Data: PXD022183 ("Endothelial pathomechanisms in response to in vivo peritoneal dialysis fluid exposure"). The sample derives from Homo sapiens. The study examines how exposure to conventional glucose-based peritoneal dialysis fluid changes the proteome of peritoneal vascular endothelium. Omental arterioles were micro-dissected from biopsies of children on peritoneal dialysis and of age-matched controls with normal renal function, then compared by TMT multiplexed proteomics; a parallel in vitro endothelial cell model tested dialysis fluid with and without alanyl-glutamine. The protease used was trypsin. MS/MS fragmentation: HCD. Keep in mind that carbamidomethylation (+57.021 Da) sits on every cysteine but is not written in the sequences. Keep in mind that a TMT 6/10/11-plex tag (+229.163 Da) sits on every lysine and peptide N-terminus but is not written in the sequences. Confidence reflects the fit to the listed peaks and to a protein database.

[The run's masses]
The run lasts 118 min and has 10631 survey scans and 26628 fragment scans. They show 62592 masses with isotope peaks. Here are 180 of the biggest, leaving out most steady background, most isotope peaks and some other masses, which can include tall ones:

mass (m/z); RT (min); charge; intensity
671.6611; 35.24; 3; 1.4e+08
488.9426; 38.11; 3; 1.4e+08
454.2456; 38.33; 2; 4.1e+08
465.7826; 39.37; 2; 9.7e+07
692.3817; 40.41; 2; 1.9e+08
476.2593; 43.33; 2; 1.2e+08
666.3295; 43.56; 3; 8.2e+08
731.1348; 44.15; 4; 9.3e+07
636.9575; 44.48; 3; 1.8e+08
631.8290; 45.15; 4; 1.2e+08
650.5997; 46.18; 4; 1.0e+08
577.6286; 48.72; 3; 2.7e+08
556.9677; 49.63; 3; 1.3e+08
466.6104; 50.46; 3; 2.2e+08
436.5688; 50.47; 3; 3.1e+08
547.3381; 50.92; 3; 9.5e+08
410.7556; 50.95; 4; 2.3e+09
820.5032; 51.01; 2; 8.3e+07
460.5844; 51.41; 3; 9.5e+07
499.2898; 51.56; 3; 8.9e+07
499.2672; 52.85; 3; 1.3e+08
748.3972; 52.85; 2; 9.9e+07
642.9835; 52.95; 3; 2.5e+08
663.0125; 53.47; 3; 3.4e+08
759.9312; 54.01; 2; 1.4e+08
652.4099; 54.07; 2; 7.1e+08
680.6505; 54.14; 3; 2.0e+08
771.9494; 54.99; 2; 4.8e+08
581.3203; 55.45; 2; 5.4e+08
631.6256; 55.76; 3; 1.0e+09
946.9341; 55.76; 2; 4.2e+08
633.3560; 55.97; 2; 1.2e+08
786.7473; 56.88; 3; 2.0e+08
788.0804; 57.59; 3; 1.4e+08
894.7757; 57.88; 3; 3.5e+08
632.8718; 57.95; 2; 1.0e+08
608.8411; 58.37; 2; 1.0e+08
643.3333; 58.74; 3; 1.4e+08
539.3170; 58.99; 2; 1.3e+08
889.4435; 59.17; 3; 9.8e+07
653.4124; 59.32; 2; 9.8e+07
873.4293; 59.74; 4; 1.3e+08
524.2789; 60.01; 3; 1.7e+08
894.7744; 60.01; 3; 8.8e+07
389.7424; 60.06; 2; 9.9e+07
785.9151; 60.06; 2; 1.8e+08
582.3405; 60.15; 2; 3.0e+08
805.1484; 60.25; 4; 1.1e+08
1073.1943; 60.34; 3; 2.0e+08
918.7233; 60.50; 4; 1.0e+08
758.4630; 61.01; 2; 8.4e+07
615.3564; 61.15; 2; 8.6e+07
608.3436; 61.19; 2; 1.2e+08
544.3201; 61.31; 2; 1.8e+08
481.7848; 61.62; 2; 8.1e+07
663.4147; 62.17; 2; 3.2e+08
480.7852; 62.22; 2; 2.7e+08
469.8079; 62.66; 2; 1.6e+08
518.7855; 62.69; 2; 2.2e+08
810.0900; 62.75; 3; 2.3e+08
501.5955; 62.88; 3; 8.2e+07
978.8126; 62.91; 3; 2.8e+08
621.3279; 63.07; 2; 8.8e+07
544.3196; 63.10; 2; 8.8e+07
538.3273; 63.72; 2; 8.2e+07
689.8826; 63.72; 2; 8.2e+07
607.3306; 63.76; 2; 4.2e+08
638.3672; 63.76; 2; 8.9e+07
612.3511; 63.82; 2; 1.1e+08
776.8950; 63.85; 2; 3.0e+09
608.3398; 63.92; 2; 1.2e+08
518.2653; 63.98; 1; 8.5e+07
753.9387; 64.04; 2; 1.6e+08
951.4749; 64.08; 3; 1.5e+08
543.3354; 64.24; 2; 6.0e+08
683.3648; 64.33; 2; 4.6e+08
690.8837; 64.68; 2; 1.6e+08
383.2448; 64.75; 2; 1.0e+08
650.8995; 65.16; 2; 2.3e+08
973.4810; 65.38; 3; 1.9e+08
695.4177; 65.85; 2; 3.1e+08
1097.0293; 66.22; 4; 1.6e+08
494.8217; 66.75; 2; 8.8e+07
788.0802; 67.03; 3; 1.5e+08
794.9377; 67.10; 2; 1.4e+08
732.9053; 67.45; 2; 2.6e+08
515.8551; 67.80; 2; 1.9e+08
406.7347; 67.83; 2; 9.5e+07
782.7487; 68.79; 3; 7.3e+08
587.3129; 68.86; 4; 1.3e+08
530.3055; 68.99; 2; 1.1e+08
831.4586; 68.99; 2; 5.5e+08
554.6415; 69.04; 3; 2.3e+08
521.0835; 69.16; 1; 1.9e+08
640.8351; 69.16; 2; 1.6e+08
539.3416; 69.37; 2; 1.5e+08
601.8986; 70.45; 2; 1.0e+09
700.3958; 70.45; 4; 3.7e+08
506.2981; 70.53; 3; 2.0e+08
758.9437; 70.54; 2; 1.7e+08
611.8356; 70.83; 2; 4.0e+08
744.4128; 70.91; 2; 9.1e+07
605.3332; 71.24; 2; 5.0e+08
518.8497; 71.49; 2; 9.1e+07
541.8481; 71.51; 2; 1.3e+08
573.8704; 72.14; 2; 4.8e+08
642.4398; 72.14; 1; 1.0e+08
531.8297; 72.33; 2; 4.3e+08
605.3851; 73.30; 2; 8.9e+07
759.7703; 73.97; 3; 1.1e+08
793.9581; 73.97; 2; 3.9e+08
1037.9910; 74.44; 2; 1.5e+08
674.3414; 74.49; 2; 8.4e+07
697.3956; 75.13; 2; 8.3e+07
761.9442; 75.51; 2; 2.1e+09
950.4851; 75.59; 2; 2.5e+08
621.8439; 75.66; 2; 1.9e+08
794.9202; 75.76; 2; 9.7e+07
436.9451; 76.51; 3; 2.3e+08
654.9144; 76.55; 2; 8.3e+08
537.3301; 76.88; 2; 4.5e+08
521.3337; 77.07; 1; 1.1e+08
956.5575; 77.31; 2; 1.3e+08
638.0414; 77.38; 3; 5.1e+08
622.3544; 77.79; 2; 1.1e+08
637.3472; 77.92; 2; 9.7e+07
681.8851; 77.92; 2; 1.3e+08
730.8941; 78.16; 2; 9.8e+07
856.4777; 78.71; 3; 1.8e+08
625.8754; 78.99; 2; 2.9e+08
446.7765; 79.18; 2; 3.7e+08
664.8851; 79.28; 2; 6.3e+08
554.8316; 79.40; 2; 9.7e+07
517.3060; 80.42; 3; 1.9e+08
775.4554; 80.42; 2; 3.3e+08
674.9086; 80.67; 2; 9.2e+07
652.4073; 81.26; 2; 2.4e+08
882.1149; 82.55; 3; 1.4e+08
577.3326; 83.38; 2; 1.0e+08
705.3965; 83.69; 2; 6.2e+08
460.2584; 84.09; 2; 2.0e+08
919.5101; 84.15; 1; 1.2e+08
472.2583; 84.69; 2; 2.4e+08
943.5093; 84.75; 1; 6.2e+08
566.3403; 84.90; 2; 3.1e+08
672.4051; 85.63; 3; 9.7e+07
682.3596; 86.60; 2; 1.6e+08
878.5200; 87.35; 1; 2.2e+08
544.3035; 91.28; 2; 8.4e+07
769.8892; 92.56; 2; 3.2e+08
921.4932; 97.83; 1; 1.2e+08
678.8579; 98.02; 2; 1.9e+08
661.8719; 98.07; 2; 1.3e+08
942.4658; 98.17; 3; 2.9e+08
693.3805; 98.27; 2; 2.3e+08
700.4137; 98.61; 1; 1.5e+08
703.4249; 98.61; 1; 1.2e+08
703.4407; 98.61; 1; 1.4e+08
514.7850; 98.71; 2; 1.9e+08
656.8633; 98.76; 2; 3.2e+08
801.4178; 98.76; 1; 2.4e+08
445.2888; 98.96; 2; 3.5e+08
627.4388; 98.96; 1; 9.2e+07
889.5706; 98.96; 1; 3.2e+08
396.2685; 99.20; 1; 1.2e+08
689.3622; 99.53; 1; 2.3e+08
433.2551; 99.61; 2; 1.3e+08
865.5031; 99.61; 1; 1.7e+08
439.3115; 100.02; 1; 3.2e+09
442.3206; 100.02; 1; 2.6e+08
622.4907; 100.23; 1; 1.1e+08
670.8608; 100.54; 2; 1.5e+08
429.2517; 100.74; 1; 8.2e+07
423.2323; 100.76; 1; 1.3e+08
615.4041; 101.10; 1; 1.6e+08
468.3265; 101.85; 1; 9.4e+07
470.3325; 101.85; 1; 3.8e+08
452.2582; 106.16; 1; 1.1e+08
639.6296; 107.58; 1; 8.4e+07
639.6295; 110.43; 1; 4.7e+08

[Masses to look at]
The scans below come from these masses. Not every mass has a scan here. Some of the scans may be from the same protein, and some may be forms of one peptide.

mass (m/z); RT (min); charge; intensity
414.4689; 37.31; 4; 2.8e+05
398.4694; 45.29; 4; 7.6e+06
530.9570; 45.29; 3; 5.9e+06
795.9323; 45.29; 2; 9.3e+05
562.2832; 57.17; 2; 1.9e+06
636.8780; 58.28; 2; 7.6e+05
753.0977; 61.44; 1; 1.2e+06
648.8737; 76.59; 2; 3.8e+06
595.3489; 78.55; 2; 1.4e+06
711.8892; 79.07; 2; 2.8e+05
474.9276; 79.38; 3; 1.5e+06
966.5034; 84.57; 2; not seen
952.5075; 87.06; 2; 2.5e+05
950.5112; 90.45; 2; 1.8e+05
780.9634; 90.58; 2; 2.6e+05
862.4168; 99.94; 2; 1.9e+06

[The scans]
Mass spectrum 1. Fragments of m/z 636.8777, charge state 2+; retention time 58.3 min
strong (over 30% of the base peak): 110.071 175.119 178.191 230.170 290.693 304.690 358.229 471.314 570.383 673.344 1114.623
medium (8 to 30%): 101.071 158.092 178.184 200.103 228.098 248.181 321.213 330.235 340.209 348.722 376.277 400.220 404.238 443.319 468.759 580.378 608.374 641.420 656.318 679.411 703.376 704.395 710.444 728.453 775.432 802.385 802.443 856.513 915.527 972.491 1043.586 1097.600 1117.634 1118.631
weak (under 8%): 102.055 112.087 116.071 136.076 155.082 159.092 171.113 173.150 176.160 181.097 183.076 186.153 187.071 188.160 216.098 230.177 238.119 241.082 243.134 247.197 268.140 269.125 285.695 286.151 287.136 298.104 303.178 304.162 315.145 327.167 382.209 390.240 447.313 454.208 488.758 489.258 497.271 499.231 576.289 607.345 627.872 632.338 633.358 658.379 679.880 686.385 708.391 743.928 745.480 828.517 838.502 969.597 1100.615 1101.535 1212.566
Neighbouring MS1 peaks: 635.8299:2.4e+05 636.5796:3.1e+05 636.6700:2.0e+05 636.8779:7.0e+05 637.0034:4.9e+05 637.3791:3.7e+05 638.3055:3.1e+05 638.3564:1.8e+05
Peak labels:
175.119 → y1
304.162 → y2
632.338 → y5
703.376 → y6
802.443 → y7
915.527 → y8
358.229 → b1
471.314 → b2
570.383 → b3
641.420 → b4
728.453 → b5
856.513 → b6
969.597 → b7
158.092 → y1-NH3
286.151 → y2-H2O
287.136 → y2-NH3
400.220 → y3-NH3
710.444 → b5-H2O
838.502 → b6-H2O
330.235 → a1
443.319 → a2
828.517 → a6
627.872 → prec-H2O++
101.071 → imm. Q
102.055 → imm. E
112.087 → imm. R-NH3
230.170 → whole tag
Call: QIVASQLER
Confidence: 0.99
From: Plakophilin-4 (PKP4, Q99569) (or a close relative)

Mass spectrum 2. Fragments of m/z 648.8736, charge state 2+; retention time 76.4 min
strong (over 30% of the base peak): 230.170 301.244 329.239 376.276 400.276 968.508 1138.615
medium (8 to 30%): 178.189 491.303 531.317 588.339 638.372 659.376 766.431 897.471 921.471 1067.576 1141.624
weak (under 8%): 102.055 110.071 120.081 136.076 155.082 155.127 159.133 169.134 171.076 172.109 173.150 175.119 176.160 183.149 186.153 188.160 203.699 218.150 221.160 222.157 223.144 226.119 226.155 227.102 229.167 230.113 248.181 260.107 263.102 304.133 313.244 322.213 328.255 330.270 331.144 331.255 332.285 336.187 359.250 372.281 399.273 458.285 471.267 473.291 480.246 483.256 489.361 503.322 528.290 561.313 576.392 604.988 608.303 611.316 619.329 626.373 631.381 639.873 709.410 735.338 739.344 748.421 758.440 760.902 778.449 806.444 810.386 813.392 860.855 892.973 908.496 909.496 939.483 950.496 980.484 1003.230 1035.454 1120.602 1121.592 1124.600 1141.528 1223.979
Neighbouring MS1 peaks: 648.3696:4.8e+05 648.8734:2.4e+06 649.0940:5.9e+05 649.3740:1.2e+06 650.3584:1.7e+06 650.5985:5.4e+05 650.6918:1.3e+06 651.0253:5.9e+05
Peak labels:
376.276 → y1
491.303 → y2
638.372 → y3
709.410 → y4
766.431 → y5
897.471 → y6
968.508 → y7
329.239 → b1
400.276 → b2
531.317 → b3
588.339 → b4
659.376 → b5
806.444 → b6
921.471 → b7
359.250 → y1-NH3
473.291 → y2-H2O
748.421 → y5-H2O
950.496 → y7-H2O
301.244 → a1
372.281 → a2
503.322 → a3
631.381 → a5
778.449 → a6
639.873 → prec-H2O++
260.107 → internal-AMG
263.102 → internal-FD
331.144 → internal-AMGA
120.081 → imm. F
230.170 → whole tag
Call: VAMGAFDK
Confidence: 0.99
From: Medium-chain specific acyl-CoA dehydrogenase, mitochondrial (ACADM, P11310)

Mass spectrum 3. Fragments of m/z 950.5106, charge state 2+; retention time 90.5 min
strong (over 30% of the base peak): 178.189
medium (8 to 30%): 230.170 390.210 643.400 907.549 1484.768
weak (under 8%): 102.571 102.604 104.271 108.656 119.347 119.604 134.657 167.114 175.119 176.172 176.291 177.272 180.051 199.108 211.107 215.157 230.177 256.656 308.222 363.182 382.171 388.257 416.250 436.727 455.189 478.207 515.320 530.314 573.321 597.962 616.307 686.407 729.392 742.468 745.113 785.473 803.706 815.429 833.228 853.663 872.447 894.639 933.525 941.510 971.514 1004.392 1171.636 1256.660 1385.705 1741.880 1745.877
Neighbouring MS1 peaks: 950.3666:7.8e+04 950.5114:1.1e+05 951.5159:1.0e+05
Peak labels:
175.119 → y1
390.210 → y4
616.307 → y6
729.392 → y7
1256.660 → y13
1385.705 → y14
1484.768 → y15
416.250 → b1
515.320 → b2
815.429 → b5
872.447 → b6
971.514 → b7
1171.636 → b9
388.257 → a1
941.510 → prec-H2O++
230.170 → whole tag
Call: WVEGNGVLSLPEGTGR
Confidence: 0.99
From: Polyunsaturated fatty acid lipoxygenase ALOX15 (ALOX15, P16050)

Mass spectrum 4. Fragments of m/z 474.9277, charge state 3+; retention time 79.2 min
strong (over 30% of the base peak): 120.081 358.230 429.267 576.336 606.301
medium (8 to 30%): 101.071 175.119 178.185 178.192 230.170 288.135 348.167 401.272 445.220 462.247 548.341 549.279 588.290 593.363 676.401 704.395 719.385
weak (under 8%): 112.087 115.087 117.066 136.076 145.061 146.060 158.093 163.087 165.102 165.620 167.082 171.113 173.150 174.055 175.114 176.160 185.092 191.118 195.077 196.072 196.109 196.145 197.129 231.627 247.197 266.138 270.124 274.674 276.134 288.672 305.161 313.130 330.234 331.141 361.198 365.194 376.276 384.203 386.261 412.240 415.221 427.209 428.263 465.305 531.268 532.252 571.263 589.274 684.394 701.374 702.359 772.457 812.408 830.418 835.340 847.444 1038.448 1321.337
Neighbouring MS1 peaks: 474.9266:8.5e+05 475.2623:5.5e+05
Peak labels:
175.119 → y1
365.194 → y2
462.247 → y3
231.627 → y3++
549.279 → y4
606.301 → y5
719.385 → y6
847.444 → y7
358.230 → b1
429.267 → b2
576.336 → b3
704.395 → b4
158.093 → y1-NH3
348.167 → y2-NH3
445.220 → y3-NH3
531.268 → y4-H2O
532.252 → y4-NH3
266.138 → y4-H2O++
588.290 → y5-H2O
589.274 → y5-NH3
701.374 → y6-H2O
702.359 → y6-NH3
830.418 → y7-NH3
415.221 → y7-H2O++
412.240 → b2-NH3
330.234 → a1
401.272 → a2
548.341 → a3
676.401 → a4
117.066 → internal-GS-CO
145.061 → internal-GS
167.082 → internal-SP-H2O
171.113 → internal-IG
185.092 → internal-SP
276.134 → internal-FQ
288.135 → internal-PW[+3.9949]
101.071 → imm. Q
112.087 → imm. R-NH3
120.081 → imm. F
230.170 → whole tag
Call: QAFQIGSPW[+3.9949]R
Confidence: 0.90
From: Aldehyde dehydrogenase 1A1 (ALDH1A1, P00352)

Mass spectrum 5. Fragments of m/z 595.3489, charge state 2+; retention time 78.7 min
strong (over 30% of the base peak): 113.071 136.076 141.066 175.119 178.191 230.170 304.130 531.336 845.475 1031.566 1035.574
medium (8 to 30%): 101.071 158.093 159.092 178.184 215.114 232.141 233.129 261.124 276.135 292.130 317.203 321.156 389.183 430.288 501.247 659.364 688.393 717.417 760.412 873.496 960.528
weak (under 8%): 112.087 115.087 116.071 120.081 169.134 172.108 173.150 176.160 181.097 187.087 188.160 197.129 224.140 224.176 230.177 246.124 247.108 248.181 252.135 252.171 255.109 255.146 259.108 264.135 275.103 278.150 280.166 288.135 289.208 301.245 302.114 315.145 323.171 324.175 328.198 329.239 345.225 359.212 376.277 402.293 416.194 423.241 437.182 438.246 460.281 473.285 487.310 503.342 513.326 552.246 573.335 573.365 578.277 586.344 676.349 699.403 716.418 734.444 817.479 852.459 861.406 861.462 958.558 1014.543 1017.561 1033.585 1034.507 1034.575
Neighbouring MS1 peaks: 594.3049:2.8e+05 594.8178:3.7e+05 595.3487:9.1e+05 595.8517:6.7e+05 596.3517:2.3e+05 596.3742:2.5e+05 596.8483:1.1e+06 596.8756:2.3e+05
Peak labels:
175.119 → y1
232.141 → y2
345.225 → y3
473.285 → y4
659.364 → y5
760.412 → y6
873.496 → y7
317.203 → b1
430.288 → b2
531.336 → b3
717.417 → b4
845.475 → b5
958.558 → b6
158.093 → y1-NH3
215.114 → y2-NH3
328.198 → y3-NH3
513.326 → b3-H2O
699.403 → b4-H2O
289.208 → a1
402.293 → a2
503.342 → a3
817.479 → a5
586.344 → prec-H2O++
416.194 → internal-TWQ
101.071 → imm. Q
112.087 → imm. R-NH3
159.092 → imm. W
230.170 → whole tag
Call: SITWQLGR
Confidence: 0.99
From: Polyunsaturated fatty acid lipoxygenase ALOX15 (ALOX15, P16050)

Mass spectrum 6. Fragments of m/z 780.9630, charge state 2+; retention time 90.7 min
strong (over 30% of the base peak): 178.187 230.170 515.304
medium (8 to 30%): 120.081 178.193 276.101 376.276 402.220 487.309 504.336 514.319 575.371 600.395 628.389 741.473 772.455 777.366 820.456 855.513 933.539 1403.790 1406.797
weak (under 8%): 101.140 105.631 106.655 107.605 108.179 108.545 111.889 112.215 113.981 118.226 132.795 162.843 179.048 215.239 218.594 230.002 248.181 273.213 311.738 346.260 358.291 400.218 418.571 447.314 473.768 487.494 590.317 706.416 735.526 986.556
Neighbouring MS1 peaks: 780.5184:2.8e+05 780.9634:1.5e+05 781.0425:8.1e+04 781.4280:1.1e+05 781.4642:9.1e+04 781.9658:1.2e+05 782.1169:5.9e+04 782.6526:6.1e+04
Peak labels:
376.276 → y1
447.314 → y2
504.336 → y3
575.371 → y4
706.416 → y5
820.456 → y6
933.539 → y7
402.220 → b2
515.304 → b3
628.389 → b4
741.473 → b5
855.513 → b6
986.556 → b7
487.309 → a3
600.395 → a4
772.455 → prec-NH3++
230.170 → whole tag
Call: DGLILNMAGAK
Confidence: 0.99
From: Polyunsaturated fatty acid lipoxygenase ALOX15 (ALOX15, P16050)

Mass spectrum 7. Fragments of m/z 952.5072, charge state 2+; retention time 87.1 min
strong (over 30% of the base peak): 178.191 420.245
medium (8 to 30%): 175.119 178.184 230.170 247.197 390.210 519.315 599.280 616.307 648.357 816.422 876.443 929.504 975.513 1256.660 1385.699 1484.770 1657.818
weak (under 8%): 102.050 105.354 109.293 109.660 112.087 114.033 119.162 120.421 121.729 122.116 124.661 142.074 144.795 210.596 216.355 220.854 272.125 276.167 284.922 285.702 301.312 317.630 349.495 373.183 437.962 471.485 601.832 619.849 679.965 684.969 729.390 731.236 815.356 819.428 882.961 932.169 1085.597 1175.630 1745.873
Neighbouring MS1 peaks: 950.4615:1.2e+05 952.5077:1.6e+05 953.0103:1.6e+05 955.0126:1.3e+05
Against scan 3, this peptide measures about 3.99 Da heavier. Recurring here: that scan's y1, y4, y6, y7, y13, y14 and y15. Shifted by that mass: that scan's b1 to 420.245, b2 to 519.315, b5 to 819.428, b6 to 876.443, b7 to 975.513.
Peak labels:
175.119 → y1
390.210 → y4
616.307 → y6
729.390 → y7
816.422 → y8
929.504 → y9
1085.597 → y11
1256.660 → y13
1385.699 → y14
1484.770 → y15
420.245 → b1
519.315 → b2
648.357 → b3
819.428 → b5
876.443 → b6
975.513 → b7
1175.630 → b9
373.183 → y4-NH3
599.280 → y6-NH3
112.087 → imm. R-NH3
230.170 → whole tag
Call: W[+3.9949]VEGNGVLSLPEGTGR
Confidence: 0.90
From: Polyunsaturated fatty acid lipoxygenase ALOX15 (ALOX15, P16050)

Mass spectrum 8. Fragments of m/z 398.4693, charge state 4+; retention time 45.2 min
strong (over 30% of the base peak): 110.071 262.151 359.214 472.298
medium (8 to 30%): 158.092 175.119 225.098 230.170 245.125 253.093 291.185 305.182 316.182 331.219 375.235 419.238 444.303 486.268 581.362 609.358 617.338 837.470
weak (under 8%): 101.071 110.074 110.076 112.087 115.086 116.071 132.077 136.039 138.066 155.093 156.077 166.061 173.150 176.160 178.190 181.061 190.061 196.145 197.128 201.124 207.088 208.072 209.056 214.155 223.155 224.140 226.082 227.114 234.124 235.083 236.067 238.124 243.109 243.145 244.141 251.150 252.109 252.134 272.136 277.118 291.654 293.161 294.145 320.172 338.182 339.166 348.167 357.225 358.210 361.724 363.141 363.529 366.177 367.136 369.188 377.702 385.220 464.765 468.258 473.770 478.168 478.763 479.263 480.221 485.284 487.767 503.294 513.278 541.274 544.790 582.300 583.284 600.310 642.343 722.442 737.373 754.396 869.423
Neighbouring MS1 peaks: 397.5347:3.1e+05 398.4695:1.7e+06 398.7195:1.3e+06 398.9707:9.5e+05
Peak labels:
175.119 → y1
262.151 → y2
375.235 → y3
503.294 → y4
617.338 → y5
754.396 → y6
377.702 → y6++
252.134 → y6+++
869.423 → y7
359.214 → b1
472.298 → b2
609.358 → b3
305.182 → b3++
722.442 → b4
361.724 → b4++
837.470 → b5
419.238 → b5++
487.767 → b6++
544.790 → b7++
363.529 → b7+++
158.092 → y1-NH3
244.141 → y2-H2O
245.125 → y2-NH3
357.225 → y3-H2O
358.210 → y3-NH3
485.284 → y4-H2O
486.268 → y4-NH3
243.145 → y4-H2O++
600.310 → y5-NH3
737.373 → y6-NH3
369.188 → y6-NH3++
478.763 → b6-H2O++
331.219 → a1
444.303 → a2
581.362 → a3
201.124 → internal-IS
223.155 → internal-LH-CO
225.098 → internal-DH-CO
243.109 → internal-NQ
251.150 → internal-LH
252.109 → internal-HN
253.093 → internal-DH
366.177 → internal-HLD
367.136 → internal-DHN
479.263 → internal-LHLD
480.221 → internal-LDHN
101.071 → imm. Q
110.071 → imm. H
112.087 → imm. R-NH3
230.170 → whole tag
Call: ELHLDHNQISR
Confidence: 0.99
From: Fibromodulin (FMOD, Q06828)

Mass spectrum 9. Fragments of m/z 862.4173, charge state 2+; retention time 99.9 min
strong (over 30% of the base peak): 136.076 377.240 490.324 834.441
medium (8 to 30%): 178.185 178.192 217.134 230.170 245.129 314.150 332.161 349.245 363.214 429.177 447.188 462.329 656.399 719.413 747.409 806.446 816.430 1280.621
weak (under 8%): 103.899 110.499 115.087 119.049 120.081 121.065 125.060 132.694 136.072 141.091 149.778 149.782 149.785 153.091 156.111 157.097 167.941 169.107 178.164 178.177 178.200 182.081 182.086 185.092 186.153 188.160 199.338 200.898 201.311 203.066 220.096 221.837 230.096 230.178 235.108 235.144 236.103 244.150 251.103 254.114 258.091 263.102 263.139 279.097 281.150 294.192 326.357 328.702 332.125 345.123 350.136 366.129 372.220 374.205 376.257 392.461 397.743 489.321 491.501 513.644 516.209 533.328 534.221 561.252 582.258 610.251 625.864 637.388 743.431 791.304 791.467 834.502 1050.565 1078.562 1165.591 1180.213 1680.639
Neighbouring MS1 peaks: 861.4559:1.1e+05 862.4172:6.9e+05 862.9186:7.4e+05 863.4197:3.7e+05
Peak labels:
182.081 → y1
281.150 → y2
377.240 → b1
490.324 → b2
747.409 → b4
834.441 → b5
1078.562 → b7
1165.591 → b8
1280.621 → b9
263.139 → y2-H2O
816.430 → b5-H2O
349.245 → a1
462.329 → a2
719.413 → a4
806.446 → a5
1050.565 → a7
157.097 → internal-SP-CO
185.092 → internal-SP
203.066 → internal-SD
217.134 → internal-PF-CO
230.096 → internal-PC-CO
235.108 → internal-FS
245.129 → internal-PF
251.103 → internal-DY-CO
258.091 → internal-PC
279.097 → internal-DY
314.150 → internal-SPF-H2O
332.125 → internal-FSD-H2O
332.161 → internal-SPF
345.123 → internal-PCS
350.136 → internal-FSD
366.129 → internal-SDY
447.188 → internal-PFSD
610.251 → internal-PFSDY
120.081 → imm. F
136.076 → imm. Y
230.170 → whole tag
Call: FIPCSPFSDYVY
Confidence: 0.99
From: Isoform LCRMP-4 of Dihydropyrimidinase-related protein 3 (DPYSL3, Q14195-2) (or a close relative)

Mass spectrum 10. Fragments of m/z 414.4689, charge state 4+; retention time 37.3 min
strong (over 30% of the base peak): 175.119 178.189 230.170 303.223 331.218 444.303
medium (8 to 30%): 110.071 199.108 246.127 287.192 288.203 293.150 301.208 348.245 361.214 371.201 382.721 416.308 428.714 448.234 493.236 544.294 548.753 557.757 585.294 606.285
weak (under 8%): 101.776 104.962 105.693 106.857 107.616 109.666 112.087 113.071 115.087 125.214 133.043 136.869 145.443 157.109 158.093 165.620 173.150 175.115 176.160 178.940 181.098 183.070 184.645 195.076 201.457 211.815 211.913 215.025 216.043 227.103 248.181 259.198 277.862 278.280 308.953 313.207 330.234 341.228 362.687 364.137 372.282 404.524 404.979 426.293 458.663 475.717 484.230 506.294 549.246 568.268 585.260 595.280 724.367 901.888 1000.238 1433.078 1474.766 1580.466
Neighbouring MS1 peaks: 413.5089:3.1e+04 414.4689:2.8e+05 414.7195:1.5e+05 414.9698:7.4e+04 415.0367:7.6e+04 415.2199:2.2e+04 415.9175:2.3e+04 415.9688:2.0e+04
Peak labels:
175.119 → y1
288.203 → y2
448.234 → y3
585.294 → y4
293.150 → y4++
371.201 → y5++
428.714 → y6++
493.236 → y7++
557.757 → y8++
606.285 → y9++
404.524 → y9+++
331.218 → b1
444.303 → b2
157.109 → y1-H2O
158.093 → y1-NH3
568.268 → y4-NH3
724.367 → y5-NH3
362.687 → y5-NH3++
484.230 → y7-H2O++
548.753 → y8-H2O++
549.246 → y8-NH3++
426.293 → b2-H2O
303.223 → a1
416.308 → a2
199.108 → internal-PE-CO
227.103 → internal-PE
110.071 → imm. H
112.087 → imm. R-NH3
133.043 → imm. C(cam)
230.170 → whole tag
Call: TIPEEDRHCIR
Confidence: 0.99
From: Importin-7 (IPO7, O95373)

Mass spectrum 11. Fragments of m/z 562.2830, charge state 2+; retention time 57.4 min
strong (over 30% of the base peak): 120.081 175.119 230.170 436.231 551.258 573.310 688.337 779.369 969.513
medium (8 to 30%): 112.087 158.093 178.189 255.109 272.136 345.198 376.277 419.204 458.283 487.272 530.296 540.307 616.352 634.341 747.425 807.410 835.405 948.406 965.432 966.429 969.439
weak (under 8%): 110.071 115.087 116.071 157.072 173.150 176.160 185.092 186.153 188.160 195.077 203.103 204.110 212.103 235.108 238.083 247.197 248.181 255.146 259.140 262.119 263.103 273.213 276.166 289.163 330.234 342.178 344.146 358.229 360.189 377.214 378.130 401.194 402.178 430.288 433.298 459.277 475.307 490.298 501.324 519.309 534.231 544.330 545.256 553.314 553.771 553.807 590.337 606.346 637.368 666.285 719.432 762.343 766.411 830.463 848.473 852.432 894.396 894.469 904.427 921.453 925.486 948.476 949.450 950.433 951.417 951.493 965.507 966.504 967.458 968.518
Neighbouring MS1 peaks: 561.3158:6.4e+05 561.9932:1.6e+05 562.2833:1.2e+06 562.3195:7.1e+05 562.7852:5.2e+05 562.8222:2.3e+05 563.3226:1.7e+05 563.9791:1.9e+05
Peak labels:
175.119 → y1
289.163 → y2
436.231 → y3
551.258 → y4
666.285 → y5
779.369 → y6
345.198 → b1
458.283 → b2
573.310 → b3
688.337 → b4
835.405 → b5
949.450 → b6
158.093 → y1-NH3
272.136 → y2-NH3
419.204 → y3-NH3
534.231 → y4-NH3
762.343 → y6-NH3
430.288 → a2
807.410 → a5
921.453 → a6
553.771 → prec-NH3++
235.108 → internal-DF-CO
262.119 → internal-FN
263.103 → internal-DF
344.146 → internal-LDD
378.130 → internal-DDF
112.087 → imm. R-NH3
120.081 → imm. F
230.170 → whole tag
Call: DLDDFNR
Confidence: 0.99
From: Polyunsaturated fatty acid lipoxygenase ALOX15 (ALOX15, P16050)

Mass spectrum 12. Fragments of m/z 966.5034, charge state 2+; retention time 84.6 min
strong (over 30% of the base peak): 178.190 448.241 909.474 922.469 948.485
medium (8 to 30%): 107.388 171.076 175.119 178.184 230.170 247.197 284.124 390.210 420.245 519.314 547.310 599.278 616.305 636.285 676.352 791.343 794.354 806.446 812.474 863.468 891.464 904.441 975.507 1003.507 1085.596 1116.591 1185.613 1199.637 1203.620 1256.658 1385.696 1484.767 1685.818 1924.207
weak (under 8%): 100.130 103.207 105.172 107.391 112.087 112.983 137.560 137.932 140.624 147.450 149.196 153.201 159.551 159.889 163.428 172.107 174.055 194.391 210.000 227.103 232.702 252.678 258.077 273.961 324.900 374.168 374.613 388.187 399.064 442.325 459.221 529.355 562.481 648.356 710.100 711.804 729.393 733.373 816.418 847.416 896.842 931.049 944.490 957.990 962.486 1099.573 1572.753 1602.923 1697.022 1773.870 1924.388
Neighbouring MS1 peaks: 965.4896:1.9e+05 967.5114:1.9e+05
Relative to scan 3, the neutral mass is about 31.99 Da heavier. Shared peaks include scan 3's y1, y4, y6, y7, y13, y14 and y15. Moved by the same mass: that scan's b1 to 448.241, b2 to 547.310, b5 to 847.416, b6 to 904.441, b7 to 1003.507.
Peak labels:
175.119 → y1
390.210 → y4
616.305 → y6
729.393 → y7
816.418 → y8
1085.596 → y11
1199.637 → y12
1256.658 → y13
1385.696 → y14
1484.767 → y15
448.241 → b1
547.310 → b2
676.352 → b3
733.373 → b4
847.416 → b5
904.441 → b6
1003.507 → b7
1116.591 → b8
1203.620 → b9
599.278 → y6-NH3
1099.573 → b8-NH3
1185.613 → b9-H2O
420.245 → a1
519.314 → a2
648.356 → a3
975.507 → a7
957.990 → prec-NH3++
284.124 → internal-PEG
112.087 → imm. R-NH3
230.170 → whole tag
Call: W[+31.9898]VEGNGVLSLPEGTGR
Confidence: 0.90
From: Polyunsaturated fatty acid lipoxygenase ALOX15 (ALOX15, P16050)

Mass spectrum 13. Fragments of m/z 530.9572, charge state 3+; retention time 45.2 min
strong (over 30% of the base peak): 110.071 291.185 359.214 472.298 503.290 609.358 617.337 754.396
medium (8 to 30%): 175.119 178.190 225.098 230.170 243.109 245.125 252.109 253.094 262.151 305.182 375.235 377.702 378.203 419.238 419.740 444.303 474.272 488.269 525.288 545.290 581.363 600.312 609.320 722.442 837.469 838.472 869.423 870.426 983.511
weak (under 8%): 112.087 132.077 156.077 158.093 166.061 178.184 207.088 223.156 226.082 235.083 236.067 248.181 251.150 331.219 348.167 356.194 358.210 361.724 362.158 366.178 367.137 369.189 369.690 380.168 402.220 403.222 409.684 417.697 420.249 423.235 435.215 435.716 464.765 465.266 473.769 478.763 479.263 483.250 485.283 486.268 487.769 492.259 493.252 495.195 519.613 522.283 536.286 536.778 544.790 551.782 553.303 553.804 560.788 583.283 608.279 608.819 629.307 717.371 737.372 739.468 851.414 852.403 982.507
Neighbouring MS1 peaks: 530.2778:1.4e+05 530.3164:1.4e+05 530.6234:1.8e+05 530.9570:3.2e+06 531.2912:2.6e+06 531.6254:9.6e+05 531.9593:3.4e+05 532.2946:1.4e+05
Same neutral mass as scan 8, in a different charge state and at about the same time. Recurring here: scan 8's y1, y2, y3, y4, y5, y6, y6++ and y7.
Peak labels:
175.119 → y1
262.151 → y2
375.235 → y3
503.290 → y4
617.337 → y5
754.396 → y6
377.702 → y6++
869.423 → y7
435.215 → y7++
982.507 → y8
359.214 → b1
472.298 → b2
609.358 → b3
305.182 → b3++
722.442 → b4
361.724 → b4++
837.469 → b5
419.238 → b5++
487.769 → b6++
544.790 → b7++
608.819 → b8++
158.093 → y1-NH3
245.125 → y2-NH3
358.210 → y3-NH3
485.283 → y4-H2O
486.268 → y4-NH3
600.312 → y5-NH3
737.372 → y6-NH3
369.189 → y6-NH3++
851.414 → y7-H2O
852.403 → y7-NH3
478.763 → b6-H2O++
331.219 → a1
444.303 → a2
581.363 → a3
525.288 → prec-NH3+++
223.156 → internal-LH-CO
225.098 → internal-DH-CO
243.109 → internal-NQ
251.150 → internal-LH
252.109 → internal-HN
253.094 → internal-DH
356.194 → internal-NQI
366.178 → internal-HLD
367.137 → internal-DHN
380.168 → internal-HNQ
479.263 → internal-LHLD
493.252 → internal-HNQI
495.195 → internal-DHNQ
110.071 → imm. H
112.087 → imm. R-NH3
230.170 → whole tag
419.740 → b5++ iso1
838.472 → b5 iso1
Call: ELHLDHNQISR
Confidence: 0.99
From: Fibromodulin (FMOD, Q06828)

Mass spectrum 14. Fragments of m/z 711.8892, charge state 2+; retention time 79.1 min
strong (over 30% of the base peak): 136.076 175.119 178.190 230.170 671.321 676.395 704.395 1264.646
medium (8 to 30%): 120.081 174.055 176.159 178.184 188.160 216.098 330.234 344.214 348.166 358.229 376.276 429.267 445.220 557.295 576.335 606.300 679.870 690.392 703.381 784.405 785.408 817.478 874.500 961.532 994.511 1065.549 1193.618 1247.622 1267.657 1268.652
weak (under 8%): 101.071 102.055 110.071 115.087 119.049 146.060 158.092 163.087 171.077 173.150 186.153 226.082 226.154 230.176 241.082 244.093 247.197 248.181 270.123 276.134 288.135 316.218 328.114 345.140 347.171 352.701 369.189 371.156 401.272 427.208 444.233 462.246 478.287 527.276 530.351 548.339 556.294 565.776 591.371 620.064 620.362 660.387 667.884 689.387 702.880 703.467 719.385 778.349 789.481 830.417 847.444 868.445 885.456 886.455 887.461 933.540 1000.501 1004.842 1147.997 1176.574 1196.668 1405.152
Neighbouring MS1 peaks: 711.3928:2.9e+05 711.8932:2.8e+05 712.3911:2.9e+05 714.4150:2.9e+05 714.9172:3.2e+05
The same neutral mass as scan 4, in a different charge state and at about the same time. Shared peaks include that scan's b2, b3, b4, y1, y3, y5, y6 and y7.
Peak labels:
175.119 → y1
462.246 → y3
606.300 → y5
719.385 → y6
847.444 → y7
994.511 → y8
1065.549 → y9
358.229 → b1
429.267 → b2
576.335 → b3
704.395 → b4
817.478 → b5
874.500 → b6
961.532 → b7
158.092 → y1-NH3
348.166 → y2-NH3
444.233 → y3-H2O
445.220 → y3-NH3
830.417 → y7-NH3
330.234 → a1
401.272 → a2
548.339 → a3
676.395 → a4
789.481 → a5
933.540 → a7
702.880 → prec-H2O++
703.381 → prec-NH3++
347.171 → internal-AFQ
101.071 → imm. Q
120.081 → imm. F
230.170 → whole tag
Call: QAFQIGSPW[+3.9949]R
Confidence: 0.90
From: Aldehyde dehydrogenase 1A1 (ALDH1A1, P00352)

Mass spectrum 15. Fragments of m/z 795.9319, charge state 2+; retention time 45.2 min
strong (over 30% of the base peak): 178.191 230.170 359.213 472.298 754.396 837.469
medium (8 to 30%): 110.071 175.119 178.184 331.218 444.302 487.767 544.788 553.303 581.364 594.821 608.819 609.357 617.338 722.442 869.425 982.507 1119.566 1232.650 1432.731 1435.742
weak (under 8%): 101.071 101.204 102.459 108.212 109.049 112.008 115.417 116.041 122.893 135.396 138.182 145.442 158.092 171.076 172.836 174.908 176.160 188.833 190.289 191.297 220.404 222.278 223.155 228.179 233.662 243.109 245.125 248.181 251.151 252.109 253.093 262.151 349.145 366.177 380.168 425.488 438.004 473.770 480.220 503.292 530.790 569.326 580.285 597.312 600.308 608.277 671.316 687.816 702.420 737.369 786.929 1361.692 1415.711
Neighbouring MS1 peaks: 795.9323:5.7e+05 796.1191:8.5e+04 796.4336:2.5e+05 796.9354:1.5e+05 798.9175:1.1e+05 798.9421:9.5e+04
Same neutral mass as scan 13, in a different charge state and at about the same time. Recurring here: that scan's b8++, y1, y2, y4, y5, y6, y7 and y8.
Peak labels:
175.119 → y1
262.151 → y2
503.292 → y4
617.338 → y5
754.396 → y6
869.425 → y7
982.507 → y8
1119.566 → y9
1232.650 → y10
359.213 → b1
472.298 → b2
609.357 → b3
722.442 → b4
837.469 → b5
487.767 → b6++
544.788 → b7++
608.819 → b8++
158.092 → y1-NH3
245.125 → y2-NH3
600.308 → y5-NH3
737.369 → y6-NH3
331.218 → a1
444.302 → a2
581.364 → a3
786.929 → prec-H2O++
223.155 → internal-LH-CO
243.109 → internal-NQ
251.151 → internal-LH
252.109 → internal-HN
253.093 → internal-DH
366.177 → internal-HLD
380.168 → internal-HNQ
480.220 → internal-LDHN
101.071 → imm. Q
110.071 → imm. H
230.170 → whole tag
Call: ELHLDHNQISR
Confidence: 0.99
From: Fibromodulin (FMOD, Q06828)

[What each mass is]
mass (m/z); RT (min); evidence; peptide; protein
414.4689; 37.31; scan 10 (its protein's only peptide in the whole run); TIPEEDRHCIR; IPO7 (rests on one peptide)
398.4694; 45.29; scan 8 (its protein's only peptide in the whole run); ELHLDHNQISR; FMOD (rests on one peptide)
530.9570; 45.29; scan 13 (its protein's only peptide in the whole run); ELHLDHNQISR; FMOD (rests on one peptide)
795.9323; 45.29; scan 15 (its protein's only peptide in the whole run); ELHLDHNQISR; FMOD (rests on one peptide)
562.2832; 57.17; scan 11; DLDDFNR; ALOX15
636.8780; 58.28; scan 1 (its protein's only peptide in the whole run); QIVASQLER; PKP4 (or a close relative) (rests on one peptide)
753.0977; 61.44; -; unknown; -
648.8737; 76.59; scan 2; VAMGAFDK; ACADM
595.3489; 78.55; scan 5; SITWQLGR; ALOX15
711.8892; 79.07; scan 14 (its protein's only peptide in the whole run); QAFQIGSPW[+3.9949]R; ALDH1A1 (rests on one peptide)
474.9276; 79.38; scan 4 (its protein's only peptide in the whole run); QAFQIGSPW[+3.9949]R; ALDH1A1 (rests on one peptide)
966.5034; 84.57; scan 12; W[+31.9898]VEGNGVLSLPEGTGR; ALOX15
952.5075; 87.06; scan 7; W[+3.9949]VEGNGVLSLPEGTGR; ALOX15
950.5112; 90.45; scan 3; WVEGNGVLSLPEGTGR; ALOX15
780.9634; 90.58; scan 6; DGLILNMAGAK; ALOX15
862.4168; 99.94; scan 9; FIPCSPFSDYVY; DPYSL3 (or a close relative)

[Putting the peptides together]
- Scans 3, 5, 6, 7, 11 and 12: 4 peptides of Polyunsaturated fatty acid lipoxygenase ALOX15 (ALOX15, P16050). These scans cover residues 99-114, 146-156, 199-205 and 591-598 of its 662 residues.